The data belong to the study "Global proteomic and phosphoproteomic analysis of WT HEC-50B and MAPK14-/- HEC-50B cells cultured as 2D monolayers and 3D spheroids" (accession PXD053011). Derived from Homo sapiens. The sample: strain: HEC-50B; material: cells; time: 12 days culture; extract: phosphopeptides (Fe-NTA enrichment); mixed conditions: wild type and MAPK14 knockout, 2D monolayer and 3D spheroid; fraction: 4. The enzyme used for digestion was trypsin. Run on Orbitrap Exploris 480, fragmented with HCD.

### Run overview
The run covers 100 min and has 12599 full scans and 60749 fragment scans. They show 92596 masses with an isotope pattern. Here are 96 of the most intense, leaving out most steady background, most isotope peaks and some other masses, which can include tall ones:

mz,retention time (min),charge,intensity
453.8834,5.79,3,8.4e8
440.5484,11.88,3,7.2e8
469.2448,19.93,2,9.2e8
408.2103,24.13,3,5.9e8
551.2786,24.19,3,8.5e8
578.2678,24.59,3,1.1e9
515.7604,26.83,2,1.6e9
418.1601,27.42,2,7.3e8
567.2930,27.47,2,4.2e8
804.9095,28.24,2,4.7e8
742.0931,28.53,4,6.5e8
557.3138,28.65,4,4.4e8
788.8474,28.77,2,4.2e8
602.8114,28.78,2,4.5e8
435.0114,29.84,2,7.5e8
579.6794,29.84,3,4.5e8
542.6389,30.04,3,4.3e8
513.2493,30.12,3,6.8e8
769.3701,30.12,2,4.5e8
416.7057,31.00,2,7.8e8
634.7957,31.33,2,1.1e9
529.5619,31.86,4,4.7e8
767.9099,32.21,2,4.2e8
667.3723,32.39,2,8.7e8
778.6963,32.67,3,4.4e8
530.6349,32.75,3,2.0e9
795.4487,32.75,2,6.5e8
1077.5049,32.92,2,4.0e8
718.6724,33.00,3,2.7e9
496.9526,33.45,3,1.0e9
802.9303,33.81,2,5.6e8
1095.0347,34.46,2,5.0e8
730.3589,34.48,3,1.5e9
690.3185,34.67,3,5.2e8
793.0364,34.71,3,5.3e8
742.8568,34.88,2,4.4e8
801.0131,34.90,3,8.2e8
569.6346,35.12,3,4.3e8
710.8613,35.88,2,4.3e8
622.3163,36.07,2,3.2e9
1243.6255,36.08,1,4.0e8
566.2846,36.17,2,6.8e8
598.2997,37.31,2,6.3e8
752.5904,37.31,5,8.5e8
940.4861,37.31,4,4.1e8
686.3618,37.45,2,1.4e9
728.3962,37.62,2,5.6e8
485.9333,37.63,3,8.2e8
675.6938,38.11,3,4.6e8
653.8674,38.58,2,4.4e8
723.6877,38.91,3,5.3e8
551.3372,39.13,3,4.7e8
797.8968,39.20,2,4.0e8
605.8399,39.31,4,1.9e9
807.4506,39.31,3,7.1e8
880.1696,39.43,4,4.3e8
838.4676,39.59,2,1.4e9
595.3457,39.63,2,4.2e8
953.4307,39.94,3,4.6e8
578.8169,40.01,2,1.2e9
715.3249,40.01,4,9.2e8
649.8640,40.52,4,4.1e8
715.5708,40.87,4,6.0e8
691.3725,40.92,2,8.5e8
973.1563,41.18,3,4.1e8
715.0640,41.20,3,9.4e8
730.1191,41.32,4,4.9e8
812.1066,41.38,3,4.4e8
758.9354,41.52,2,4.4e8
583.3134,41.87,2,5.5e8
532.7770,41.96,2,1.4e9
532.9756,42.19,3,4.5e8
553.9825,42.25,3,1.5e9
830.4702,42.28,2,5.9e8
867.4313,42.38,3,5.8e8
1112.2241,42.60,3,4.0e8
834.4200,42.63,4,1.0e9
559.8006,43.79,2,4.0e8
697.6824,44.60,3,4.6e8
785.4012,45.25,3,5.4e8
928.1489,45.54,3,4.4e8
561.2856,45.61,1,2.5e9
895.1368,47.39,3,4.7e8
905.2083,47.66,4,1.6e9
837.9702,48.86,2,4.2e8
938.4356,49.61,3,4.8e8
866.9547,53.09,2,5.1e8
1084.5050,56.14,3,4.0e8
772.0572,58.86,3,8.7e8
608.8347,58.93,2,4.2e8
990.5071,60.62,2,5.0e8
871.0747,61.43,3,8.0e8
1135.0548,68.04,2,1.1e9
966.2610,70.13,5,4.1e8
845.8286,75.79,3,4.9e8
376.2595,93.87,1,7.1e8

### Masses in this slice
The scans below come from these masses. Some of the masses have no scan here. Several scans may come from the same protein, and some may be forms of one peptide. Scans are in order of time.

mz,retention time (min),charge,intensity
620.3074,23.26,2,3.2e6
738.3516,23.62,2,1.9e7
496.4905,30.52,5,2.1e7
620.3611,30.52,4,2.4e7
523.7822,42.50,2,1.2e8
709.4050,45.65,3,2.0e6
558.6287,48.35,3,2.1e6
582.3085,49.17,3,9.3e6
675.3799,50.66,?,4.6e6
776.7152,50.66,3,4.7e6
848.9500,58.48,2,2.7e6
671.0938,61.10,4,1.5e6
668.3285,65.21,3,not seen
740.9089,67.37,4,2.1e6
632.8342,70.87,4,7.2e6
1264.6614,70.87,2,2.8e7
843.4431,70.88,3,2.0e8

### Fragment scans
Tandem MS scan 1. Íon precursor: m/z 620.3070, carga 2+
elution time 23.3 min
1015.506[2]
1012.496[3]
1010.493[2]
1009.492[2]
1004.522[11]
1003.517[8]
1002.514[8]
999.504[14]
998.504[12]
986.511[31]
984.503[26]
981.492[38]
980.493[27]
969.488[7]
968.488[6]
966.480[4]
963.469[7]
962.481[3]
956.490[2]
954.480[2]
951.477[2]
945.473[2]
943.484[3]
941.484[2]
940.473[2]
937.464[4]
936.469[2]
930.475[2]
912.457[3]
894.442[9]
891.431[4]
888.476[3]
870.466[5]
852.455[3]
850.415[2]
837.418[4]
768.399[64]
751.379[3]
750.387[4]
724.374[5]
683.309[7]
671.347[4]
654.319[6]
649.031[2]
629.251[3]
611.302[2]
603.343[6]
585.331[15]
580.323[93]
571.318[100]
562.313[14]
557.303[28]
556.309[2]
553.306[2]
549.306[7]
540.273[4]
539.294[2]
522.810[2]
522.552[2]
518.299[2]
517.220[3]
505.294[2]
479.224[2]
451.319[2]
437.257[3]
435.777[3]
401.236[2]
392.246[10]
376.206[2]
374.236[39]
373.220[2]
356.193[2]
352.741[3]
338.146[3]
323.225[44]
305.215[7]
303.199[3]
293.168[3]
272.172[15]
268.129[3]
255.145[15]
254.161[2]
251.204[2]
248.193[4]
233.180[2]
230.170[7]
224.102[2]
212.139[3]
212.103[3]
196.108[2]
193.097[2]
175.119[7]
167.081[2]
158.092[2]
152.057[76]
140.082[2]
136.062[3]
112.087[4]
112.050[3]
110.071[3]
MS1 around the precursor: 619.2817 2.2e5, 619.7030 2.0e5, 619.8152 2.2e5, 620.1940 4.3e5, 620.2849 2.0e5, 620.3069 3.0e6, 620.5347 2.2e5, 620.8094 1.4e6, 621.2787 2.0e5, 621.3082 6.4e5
Putative IDs: {"[TMTpro]-S[Phospho]PNPSTPR": "almost certain"}
From: Ribosomal L1 domain-containing protein 1 (RSL1D1, O76021)
Fragment annotation: 175.119 = y1, 272.172 = y2, 373.220 = y3, 557.303 = y5, 671.347 = y6, 768.399 = y7, 683.309 = b3, 158.092 = y1-NH3, 254.161 = y2-H2O, 255.145 = y2-NH3, 356.193 = y3-NH3, 539.294 = y5-H2O, 540.273 = y5-NH3, 654.319 = y6-NH3, 750.387 = y7-H2O, 751.379 = y7-NH3, 585.331 = b3-H3PO4, 870.466 = b6-H3PO4, 571.318 = prec-H3PO4^2, 611.302 = prec-H2O^2, 112.087 = R-NH3 immonium, 305.215 = tag ion

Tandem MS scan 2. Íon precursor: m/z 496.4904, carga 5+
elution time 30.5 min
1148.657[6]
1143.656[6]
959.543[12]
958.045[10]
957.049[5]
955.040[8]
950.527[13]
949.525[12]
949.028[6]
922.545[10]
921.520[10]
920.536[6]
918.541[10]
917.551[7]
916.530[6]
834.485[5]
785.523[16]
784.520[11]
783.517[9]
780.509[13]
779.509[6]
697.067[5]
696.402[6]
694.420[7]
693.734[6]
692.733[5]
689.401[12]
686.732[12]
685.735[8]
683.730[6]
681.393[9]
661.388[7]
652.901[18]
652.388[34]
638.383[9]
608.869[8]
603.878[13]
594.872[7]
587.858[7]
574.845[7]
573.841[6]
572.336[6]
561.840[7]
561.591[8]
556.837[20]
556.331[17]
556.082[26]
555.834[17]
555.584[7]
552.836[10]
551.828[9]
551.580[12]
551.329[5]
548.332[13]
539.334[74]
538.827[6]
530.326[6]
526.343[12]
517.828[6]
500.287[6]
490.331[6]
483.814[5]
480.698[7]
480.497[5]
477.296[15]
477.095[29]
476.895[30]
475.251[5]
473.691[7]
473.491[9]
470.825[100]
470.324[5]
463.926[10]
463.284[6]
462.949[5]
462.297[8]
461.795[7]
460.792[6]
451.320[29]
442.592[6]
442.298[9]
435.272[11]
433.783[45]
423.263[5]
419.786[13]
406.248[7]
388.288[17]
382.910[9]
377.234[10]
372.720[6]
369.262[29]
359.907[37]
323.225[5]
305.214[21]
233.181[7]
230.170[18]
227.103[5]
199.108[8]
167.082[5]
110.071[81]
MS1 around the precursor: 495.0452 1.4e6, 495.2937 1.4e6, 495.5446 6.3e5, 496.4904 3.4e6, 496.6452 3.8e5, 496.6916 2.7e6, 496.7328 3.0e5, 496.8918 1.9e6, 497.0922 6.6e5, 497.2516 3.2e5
Putative IDs: {"[TMTpro]-K[TMTpro]EQT[Phospho]PEHGK[TMTpro]K[TMTpro]": "highly likely"}
From: Ribosomal L1 domain-containing protein 1 (RSL1D1, O76021)
Fragment annotation: 451.320 = y1, 470.825 = y3^2, 359.907 = y4^3, 603.878 = y5^2, 435.272 = y6^3, 369.262 = b1^2, 433.783 = b2^2, 594.872 = y5-H2O^2, 539.334 = b4-H3PO4^2, 587.858 = b5-H3PO4^2, 476.895 = prec-H3PO4^5, 110.071 = H immonium, 305.214 = tag ion, 477.095 = prec-H3PO4^5 iso1, 477.296 = prec-H3PO4^5 iso2

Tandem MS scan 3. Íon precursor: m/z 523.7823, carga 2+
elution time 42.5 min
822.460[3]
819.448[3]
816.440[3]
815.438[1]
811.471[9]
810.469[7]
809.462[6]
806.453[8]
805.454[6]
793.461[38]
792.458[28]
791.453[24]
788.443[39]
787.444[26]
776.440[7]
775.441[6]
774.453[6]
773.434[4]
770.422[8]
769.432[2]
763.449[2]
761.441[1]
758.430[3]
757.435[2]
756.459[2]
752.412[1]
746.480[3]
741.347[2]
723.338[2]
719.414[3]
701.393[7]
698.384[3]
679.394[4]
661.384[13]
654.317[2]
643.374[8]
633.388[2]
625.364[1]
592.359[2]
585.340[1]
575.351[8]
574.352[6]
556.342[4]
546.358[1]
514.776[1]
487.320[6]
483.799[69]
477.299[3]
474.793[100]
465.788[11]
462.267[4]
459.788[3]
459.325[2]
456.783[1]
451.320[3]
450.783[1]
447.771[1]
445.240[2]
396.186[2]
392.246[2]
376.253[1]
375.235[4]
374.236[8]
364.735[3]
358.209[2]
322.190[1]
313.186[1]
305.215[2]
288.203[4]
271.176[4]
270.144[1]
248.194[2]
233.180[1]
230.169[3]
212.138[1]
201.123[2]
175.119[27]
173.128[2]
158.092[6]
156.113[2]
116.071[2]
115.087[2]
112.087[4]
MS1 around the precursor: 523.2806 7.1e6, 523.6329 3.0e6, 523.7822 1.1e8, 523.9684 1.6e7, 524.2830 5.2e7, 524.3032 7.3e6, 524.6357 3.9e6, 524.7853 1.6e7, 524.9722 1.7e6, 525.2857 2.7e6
Putative IDs: unassigned

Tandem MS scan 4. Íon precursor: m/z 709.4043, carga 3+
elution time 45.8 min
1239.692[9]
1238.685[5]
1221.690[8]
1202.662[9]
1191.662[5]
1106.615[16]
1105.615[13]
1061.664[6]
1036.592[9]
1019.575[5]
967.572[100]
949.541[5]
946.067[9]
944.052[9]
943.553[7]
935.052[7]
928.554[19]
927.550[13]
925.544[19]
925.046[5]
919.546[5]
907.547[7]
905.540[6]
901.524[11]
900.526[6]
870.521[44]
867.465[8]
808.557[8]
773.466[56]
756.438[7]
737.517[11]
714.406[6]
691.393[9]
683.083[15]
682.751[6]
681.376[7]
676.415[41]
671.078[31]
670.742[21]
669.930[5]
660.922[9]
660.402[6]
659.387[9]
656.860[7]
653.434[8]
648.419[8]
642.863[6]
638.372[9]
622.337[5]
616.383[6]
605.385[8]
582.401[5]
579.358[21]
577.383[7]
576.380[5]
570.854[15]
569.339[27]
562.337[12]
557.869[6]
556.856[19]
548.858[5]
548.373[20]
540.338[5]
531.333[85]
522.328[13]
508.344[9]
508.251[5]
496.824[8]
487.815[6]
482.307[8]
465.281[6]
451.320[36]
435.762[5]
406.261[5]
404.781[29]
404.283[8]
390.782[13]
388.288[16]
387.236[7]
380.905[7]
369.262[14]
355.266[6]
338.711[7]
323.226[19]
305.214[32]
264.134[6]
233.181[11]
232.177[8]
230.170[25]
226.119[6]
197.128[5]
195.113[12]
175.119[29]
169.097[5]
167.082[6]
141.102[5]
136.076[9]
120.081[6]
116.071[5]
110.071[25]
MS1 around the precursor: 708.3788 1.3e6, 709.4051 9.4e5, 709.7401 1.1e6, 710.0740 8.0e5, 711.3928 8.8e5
Putative IDs: {"[TMTpro]-K[TMTpro]APSS[Phospho]PPPPPPPLR": "highly likely", "[TMTpro]-K[TMTpro]APS[Phospho]SPPPPPPPLR": "less likely"}
From: Protein Shroom2 (SHROOM2, Q13796)
Fragment annotation, assuming the first: 175.119 = y1, 482.307 = y4, 579.358 = y5, 676.415 = y6, 338.711 = y6^2, 773.466 = y7, 387.236 = y7^2, 870.521 = y8, 435.762 = y8^2, 967.572 = y9, 737.517 = b1, 369.262 = b1^2, 808.557 = b2, 404.781 = b2^2, 496.824 = b4^2, 465.281 = y4-NH3, 562.337 = y5-NH3, 659.387 = y6-NH3, 756.438 = y7-NH3, 1036.592 = y10-H3PO4, 487.815 = b4-H2O^2, 1061.664 = b5-H3PO4, 531.333 = b5-H3PO4^2, 1238.685 = b6-H2O, 141.102 = int AP-CO, 169.097 = int AP, 195.113 = int PP, 305.214 = tag ion

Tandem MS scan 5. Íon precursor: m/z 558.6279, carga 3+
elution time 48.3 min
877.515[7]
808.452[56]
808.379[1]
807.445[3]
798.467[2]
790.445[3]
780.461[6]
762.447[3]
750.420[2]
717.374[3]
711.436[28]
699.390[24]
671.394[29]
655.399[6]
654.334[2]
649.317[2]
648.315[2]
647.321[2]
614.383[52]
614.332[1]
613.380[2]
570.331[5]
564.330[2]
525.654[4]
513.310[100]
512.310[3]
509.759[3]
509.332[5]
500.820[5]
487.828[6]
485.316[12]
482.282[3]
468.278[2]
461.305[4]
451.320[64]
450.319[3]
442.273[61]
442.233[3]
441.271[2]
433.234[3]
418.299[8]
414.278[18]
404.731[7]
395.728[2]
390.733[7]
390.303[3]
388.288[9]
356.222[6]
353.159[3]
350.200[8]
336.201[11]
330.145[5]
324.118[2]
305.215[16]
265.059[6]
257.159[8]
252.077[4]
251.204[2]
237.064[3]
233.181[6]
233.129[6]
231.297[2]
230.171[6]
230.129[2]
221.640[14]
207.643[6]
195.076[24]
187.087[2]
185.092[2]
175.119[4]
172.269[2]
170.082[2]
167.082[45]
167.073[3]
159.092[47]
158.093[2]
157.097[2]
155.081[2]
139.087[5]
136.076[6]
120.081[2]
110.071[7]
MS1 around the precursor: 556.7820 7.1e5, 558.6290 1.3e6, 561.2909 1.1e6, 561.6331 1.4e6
Putative IDs: {"[TMTpro]-HAWPS[Phospho]PYK[TMTpro]": "almost certain"}
From: Retinoic acid-induced protein 3 (GPRC5A, Q8NFJ5)
Fragment annotation: 451.320 = y1, 614.383 = y2, 711.436 = y3, 356.222 = y3^2, 442.273 = b1, 221.640 = b1^2, 513.310 = b2, 257.159 = b2^2, 699.390 = b3, 350.200 = b3^2, 780.461 = y4-H3PO4, 390.733 = y4-H3PO4^2, 877.515 = y5-H3PO4, 433.234 = b5-H3PO4^2, 414.278 = a1, 485.316 = a2, 671.394 = a3, 237.064 = int PS[Phospho]-CO, 265.059 = int PS[Phospho], 110.071 = H immonium, 136.076 = Y immonium, 159.092 = W immonium, 305.215 = tag ion

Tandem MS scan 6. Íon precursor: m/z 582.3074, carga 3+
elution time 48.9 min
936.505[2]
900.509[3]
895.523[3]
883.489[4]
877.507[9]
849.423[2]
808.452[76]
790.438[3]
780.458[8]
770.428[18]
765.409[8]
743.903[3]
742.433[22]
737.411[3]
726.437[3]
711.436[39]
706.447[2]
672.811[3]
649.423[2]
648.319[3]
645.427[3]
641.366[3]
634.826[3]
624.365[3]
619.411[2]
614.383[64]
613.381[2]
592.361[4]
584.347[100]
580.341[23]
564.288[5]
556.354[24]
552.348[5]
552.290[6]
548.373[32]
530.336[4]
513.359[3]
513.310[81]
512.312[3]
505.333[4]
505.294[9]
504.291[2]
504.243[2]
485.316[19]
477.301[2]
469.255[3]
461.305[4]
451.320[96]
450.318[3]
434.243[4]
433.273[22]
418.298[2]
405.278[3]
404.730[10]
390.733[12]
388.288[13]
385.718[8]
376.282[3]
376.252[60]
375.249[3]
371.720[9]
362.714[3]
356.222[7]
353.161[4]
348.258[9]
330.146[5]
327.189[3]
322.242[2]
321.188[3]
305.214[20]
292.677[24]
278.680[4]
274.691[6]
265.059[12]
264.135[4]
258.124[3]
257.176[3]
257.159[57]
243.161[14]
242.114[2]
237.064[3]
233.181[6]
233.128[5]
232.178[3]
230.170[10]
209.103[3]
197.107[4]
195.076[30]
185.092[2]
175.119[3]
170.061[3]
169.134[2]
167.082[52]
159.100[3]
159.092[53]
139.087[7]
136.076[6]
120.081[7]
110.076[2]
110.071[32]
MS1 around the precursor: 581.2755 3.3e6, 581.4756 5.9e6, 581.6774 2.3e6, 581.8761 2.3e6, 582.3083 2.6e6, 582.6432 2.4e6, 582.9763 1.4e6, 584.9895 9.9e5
Relative to scan 5, the neutral mass is about 71.04 Da heavier. Shared peaks include scan 5's y1, y2, y3 and y3^2. Shifted by that mass, divided by the ion's charge: scan 5's b1 to 513.310 (b2 here), b1^2 to 257.159 (b2^2 here), b2 to 584.347 (b3 here), b2^2 to 292.677 (b3^2 here), b3 to 770.428 (b4 here).
Putative IDs: {"[TMTpro]-AHAWPS[Phospho]PYK[TMTpro]": "almost certain"}
From: Retinoic acid-induced protein 3 (GPRC5A, Q8NFJ5)
Fragment annotation: 451.320 = y1, 614.383 = y2, 711.436 = y3, 356.222 = y3^2, 376.252 = b1, 513.310 = b2, 257.159 = b2^2, 584.347 = b3, 292.677 = b3^2, 770.428 = b4, 385.718 = b4^2, 434.243 = b5^2, 780.458 = y4-H3PO4, 390.733 = y4-H3PO4^2, 877.507 = y5-H3PO4, 936.505 = b6-H3PO4, 348.258 = a1, 485.316 = a2, 556.354 = a3, 742.433 = a4, 209.103 = int HA, 237.064 = int PS[Phospho]-CO, 258.124 = int AW, 265.059 = int PS[Phospho], 110.071 = H immonium, 136.076 = Y immonium, 159.092 = W immonium, 305.214 = tag ion

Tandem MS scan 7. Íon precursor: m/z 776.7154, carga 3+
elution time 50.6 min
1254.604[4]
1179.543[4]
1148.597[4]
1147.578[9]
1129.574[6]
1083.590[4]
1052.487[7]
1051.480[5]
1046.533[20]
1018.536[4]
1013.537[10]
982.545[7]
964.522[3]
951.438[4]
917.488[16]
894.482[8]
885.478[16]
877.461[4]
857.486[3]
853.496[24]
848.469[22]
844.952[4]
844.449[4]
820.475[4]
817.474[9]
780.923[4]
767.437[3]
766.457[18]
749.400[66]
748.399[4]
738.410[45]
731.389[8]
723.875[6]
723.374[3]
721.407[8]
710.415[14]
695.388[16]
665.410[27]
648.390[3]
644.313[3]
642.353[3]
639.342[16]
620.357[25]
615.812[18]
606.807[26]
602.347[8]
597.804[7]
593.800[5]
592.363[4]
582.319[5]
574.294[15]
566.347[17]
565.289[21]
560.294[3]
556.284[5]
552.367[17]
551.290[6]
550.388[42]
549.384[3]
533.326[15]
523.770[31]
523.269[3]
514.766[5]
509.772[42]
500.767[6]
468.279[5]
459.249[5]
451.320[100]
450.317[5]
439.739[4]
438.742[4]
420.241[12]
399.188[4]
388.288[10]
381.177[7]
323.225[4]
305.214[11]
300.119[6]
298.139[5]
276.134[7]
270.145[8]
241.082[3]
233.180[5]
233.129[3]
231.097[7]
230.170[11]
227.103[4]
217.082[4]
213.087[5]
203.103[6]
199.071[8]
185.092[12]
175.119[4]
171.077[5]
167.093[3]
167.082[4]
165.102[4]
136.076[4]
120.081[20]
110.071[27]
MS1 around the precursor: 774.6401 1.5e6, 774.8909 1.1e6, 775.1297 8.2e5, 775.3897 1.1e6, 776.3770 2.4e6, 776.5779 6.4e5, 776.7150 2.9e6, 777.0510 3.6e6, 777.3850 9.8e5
Putative IDs: {"[TMTpro]-DLSEVS[Phospho]ETTESTDVK[TMTpro]": "almost certain"}
From: N-alpha-acetyltransferase 10 (NAA10, P41227)
Fragment annotation: 451.320 = y1, 550.388 = y2, 665.410 = y3, 766.457 = y4, 853.496 = y5, 982.545 = y6, 1083.590 = y7, 420.241 = b1, 533.326 = b2, 620.357 = b3, 749.400 = b4, 848.469 = b5, 648.390 = y3-NH3, 964.522 = y6-H2O, 602.347 = b3-H2O, 731.389 = b4-H2O, 917.488 = b6-H3PO4, 1046.533 = b7-H3PO4, 1147.578 = b8-H3PO4, 592.363 = a3, 721.407 = a4, 820.475 = a5, 305.214 = tag ion

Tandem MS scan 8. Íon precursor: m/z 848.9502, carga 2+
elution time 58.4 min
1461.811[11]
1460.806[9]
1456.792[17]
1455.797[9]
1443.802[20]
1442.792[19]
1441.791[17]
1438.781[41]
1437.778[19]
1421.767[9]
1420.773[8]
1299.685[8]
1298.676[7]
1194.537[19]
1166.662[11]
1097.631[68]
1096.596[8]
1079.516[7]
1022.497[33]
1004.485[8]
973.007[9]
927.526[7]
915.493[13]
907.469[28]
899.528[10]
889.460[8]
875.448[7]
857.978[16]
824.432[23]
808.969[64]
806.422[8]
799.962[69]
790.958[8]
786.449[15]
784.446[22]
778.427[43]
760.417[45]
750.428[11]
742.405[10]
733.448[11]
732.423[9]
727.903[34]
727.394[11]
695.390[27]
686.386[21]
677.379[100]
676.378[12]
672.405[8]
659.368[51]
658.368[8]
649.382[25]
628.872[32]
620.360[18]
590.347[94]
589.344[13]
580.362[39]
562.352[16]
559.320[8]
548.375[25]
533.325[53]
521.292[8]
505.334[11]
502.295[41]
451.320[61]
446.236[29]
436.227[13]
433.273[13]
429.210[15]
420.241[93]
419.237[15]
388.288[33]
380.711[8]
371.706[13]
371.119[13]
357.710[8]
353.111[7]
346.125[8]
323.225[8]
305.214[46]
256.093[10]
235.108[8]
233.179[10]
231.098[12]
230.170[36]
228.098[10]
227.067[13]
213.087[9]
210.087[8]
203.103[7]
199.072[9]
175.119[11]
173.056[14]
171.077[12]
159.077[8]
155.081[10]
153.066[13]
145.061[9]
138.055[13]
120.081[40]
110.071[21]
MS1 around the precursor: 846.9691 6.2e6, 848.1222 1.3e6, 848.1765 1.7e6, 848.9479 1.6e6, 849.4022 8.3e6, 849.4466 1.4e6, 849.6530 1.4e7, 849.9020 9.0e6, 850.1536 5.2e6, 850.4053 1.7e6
Putative IDs: {"[TMTpro]-QS[Phospho]PTLNLLPSSR": "highly likely"}
From: Ubinuclein-2 (UBN2, Q6ZU65)
Fragment annotation: 175.119 = y1, 446.236 = y4, 559.320 = y5, 672.405 = y6, 786.449 = y7, 899.528 = y8, 1097.631 = y10, 433.273 = b1, 429.210 = y4-NH3, 1166.662 = y11-H3PO4, 502.295 = b2-H3PO4, 927.526 = b6-H3PO4, 799.962 = prec-H3PO4^2, 305.214 = tag ion

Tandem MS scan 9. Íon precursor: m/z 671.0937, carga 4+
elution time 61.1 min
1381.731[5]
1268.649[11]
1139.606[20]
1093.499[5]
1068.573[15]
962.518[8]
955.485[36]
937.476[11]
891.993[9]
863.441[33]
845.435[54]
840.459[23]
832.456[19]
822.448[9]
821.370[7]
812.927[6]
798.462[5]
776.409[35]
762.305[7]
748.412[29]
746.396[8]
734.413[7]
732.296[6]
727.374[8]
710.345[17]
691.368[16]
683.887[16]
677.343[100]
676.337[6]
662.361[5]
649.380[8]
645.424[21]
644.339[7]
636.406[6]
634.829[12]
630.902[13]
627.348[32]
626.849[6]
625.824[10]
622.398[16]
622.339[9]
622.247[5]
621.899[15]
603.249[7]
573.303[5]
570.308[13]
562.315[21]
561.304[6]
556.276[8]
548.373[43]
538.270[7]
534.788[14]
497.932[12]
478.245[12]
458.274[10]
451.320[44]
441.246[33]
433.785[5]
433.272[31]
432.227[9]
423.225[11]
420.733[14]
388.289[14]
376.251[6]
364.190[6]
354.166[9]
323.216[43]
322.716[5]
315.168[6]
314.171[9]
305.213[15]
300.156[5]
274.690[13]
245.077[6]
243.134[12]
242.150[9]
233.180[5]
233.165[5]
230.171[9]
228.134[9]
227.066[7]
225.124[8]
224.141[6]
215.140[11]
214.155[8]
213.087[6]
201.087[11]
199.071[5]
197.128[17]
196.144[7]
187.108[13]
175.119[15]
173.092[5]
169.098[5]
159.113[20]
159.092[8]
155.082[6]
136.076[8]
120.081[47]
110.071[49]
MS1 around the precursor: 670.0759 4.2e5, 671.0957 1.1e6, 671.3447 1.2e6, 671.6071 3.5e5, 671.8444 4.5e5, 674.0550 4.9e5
Putative IDs: unassigned

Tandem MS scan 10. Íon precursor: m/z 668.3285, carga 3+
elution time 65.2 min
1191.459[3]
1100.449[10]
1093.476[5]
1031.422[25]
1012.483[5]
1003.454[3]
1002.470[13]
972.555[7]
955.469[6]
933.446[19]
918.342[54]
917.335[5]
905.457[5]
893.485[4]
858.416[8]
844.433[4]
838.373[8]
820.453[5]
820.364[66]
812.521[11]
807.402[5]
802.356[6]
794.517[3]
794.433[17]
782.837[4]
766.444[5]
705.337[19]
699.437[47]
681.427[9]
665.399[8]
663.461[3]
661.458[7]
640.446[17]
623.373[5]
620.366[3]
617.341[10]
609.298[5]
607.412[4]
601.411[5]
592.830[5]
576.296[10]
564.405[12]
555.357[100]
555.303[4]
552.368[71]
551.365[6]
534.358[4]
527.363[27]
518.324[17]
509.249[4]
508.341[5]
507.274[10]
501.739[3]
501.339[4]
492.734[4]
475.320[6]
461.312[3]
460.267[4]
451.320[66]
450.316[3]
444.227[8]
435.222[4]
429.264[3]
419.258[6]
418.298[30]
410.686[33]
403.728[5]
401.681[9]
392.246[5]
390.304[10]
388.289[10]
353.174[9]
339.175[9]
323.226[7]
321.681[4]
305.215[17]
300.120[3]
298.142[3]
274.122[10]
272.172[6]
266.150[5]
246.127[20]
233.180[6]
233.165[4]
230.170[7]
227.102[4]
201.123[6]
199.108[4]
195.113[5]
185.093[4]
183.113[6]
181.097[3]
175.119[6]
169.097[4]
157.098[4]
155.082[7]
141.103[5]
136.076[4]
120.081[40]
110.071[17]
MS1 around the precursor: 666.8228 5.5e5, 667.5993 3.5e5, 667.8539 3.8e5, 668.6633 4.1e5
Putative IDs: {"[TMTpro]-SDS[Phospho]EDIC[Carbamidomethyl]LFTK[TMTpro]": "almost certain"}
From: Ribosomal L1 domain-containing protein 1 (RSL1D1, O76021)
Fragment annotation: 451.320 = y1, 552.368 = y2, 699.437 = y3, 812.521 = y4, 972.555 = y5, 392.246 = b1, 507.274 = b2, 918.342 = b5, 1031.422 = b6, 1191.459 = b7, 534.358 = y2-H2O, 681.427 = y3-H2O, 794.517 = y4-H2O, 576.296 = b3-H3PO4, 705.337 = b4-H3PO4, 820.364 = b5-H3PO4, 933.446 = b6-H3PO4, 1093.476 = b7-H3PO4, 246.127 = int IC[Carbamidomethyl]-CO, 274.122 = int IC[Carbamidomethyl], 120.081 = F immonium, 305.215 = tag ion

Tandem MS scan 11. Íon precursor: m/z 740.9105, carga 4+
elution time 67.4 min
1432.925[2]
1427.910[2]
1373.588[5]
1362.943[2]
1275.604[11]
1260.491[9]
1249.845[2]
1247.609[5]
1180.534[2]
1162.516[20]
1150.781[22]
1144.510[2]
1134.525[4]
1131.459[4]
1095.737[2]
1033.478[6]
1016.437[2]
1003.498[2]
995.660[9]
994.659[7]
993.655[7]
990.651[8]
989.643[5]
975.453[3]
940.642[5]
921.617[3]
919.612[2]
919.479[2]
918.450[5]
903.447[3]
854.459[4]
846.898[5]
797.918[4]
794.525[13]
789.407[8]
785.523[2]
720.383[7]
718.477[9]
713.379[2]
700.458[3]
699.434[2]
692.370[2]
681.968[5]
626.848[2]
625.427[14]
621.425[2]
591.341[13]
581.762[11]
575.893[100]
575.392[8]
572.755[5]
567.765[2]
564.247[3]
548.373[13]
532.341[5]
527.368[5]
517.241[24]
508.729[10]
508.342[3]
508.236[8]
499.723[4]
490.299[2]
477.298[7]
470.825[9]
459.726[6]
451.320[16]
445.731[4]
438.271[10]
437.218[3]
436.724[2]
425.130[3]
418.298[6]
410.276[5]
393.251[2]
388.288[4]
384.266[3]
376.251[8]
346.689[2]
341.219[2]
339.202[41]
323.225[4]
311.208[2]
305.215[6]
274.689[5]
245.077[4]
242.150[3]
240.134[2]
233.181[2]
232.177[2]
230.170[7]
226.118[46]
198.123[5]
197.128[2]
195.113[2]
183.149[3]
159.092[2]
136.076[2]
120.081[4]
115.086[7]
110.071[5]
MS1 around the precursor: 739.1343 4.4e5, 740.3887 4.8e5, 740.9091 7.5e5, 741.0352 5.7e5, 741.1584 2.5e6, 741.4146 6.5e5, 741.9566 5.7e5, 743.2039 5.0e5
Putative IDs: {"[TMTpro]-ATNES[Phospho]EDEIPQLVPIGK[TMTpro]K[TMTpro]": "almost certain"}
From: Ribosomal L1 domain-containing protein 1 (RSL1D1, O76021)
Fragment annotation: 451.320 = y1, 940.642 = y3, 470.825 = y3^2, 527.368 = y4^2, 1150.781 = y5, 575.893 = y5^2, 384.266 = y5^3, 1249.845 = y6, 625.427 = y6^2, 1362.943 = y7, 681.968 = y7^2, 794.525 = y9^2, 376.251 = b1, 477.298 = b2, 591.341 = b3, 720.383 = b4, 1131.459 = b7, 1260.491 = b8, 1373.588 = b9, 789.407 = b5-H3PO4, 918.450 = b6-H3PO4, 1033.478 = b7-H3PO4, 1162.516 = b8-H3PO4, 1275.604 = b9-H3PO4, 197.128 = int VP, 198.123 = int PQ-CO, 226.118 = int PQ, 242.150 = int QL, 245.077 = int ED, 339.202 = int IPQ, 341.219 = int QLV, 438.271 = int PQLV, 305.215 = tag ion

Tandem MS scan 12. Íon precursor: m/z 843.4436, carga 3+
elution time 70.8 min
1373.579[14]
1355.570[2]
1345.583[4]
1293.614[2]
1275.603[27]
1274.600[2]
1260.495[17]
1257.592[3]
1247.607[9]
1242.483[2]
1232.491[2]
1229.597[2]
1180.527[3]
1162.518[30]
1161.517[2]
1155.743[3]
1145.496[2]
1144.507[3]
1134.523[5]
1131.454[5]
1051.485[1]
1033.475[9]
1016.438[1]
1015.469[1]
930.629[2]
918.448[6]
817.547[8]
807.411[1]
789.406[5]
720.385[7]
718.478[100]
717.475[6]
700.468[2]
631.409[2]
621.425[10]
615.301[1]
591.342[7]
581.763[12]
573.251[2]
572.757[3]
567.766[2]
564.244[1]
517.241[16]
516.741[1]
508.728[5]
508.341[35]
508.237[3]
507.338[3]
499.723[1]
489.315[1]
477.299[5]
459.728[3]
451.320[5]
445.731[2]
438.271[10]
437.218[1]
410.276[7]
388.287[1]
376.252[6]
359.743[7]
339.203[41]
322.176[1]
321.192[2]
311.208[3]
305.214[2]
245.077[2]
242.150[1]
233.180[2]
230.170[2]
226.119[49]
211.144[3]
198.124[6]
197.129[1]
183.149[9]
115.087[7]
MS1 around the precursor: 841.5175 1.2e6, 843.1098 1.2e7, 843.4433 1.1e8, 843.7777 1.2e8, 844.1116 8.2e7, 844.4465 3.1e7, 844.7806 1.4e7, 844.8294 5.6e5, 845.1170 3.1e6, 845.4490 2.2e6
Against scan 11, this peptide measures about 432.30 Da lighter. Recurring here: scan 11's b1, b2, b3, b4, b7, b8, b9 and y1. Moved by the same mass, divided by the ion's charge: scan 11's y3 to 508.341 (y2 here), y5 to 718.478 (y4 here), y5^2 to 359.743 (y4^2 here), y6 to 817.547 (y5 here), y7 to 930.629 (y6 here).
Putative IDs: {"[TMTpro]-ATNES[Phospho]EDEIPQLVPIGK[TMTpro]": "almost certain"}
From: Ribosomal L1 domain-containing protein 1 (RSL1D1, O76021)
Fragment annotation: 451.320 = y1, 508.341 = y2, 621.425 = y3, 718.478 = y4, 359.743 = y4^2, 817.547 = y5, 930.629 = y6, 1155.743 = y8, 376.252 = b1, 477.299 = b2, 591.342 = b3, 720.385 = b4, 1131.454 = b7, 1260.495 = b8, 1373.579 = b9, 700.468 = y4-H2O, 789.406 = b5-H3PO4, 918.448 = b6-H3PO4, 1033.475 = b7-H3PO4, 1162.518 = b8-H3PO4, 1242.483 = b8-H2O, 1275.603 = b9-H3PO4, 1355.570 = b9-H2O, 1345.583 = a9, 183.149 = int IP-CO, 197.129 = int VP, 198.124 = int PQ-CO, 211.144 = int IP, 226.119 = int PQ, 242.150 = int QL, 245.077 = int ED, 339.203 = int IPQ, 438.271 = int PQLV, 305.214 = tag ion

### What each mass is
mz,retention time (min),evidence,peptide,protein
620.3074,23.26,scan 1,[TMTpro]-S[Phospho]PNPSTPR,RSL1D1
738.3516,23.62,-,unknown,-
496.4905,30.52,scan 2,[TMTpro]-K[TMTpro]EQT[Phospho]PEHGK[TMTpro]K[TMTpro],RSL1D1
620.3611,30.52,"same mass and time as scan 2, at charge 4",[TMTpro]-K[TMTpro]EQT[Phospho]PEHGK[TMTpro]K[TMTpro],RSL1D1
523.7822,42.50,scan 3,unknown,-
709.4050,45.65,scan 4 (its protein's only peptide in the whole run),[TMTpro]-K[TMTpro]APSS[Phospho]PPPPPPPLR (site uncertain),SHROOM2 (rests on one peptide)
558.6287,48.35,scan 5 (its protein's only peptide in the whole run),[TMTpro]-HAWPS[Phospho]PYK[TMTpro],GPRC5A (rests on one peptide)
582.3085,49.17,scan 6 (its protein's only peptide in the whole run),[TMTpro]-AHAWPS[Phospho]PYK[TMTpro],GPRC5A (rests on one peptide)
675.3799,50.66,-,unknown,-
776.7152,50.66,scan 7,[TMTpro]-DLSEVS[Phospho]ETTESTDVK[TMTpro],NAA10
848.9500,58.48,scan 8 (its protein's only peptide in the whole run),[TMTpro]-QS[Phospho]PTLNLLPSSR,UBN2 (rests on one peptide)
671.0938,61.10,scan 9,unknown,-
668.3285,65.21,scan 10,[TMTpro]-SDS[Phospho]EDIC[Carbamidomethyl]LFTK[TMTpro],RSL1D1
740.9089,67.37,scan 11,[TMTpro]-ATNES[Phospho]EDEIPQLVPIGK[TMTpro]K[TMTpro],RSL1D1
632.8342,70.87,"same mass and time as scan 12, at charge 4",[TMTpro]-ATNES[Phospho]EDEIPQLVPIGK[TMTpro],RSL1D1
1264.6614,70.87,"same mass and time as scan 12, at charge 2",[TMTpro]-ATNES[Phospho]EDEIPQLVPIGK[TMTpro],RSL1D1
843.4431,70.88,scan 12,[TMTpro]-ATNES[Phospho]EDEIPQLVPIGK[TMTpro],RSL1D1

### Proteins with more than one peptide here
- Scans 1, 2, 10, 11 and 12: 5 peptides of Ribosomal L1 domain-containing protein 1 (RSL1D1, O76021). These scans cover residues 90-100, 337-346, 357-374 and 396-403 of its 490 residues.
- Scans 5 and 6: 2 peptides of Retinoic acid-induced protein 3 (GPRC5A, Q8NFJ5). These scans cover residues 340-348 of its 357 residues.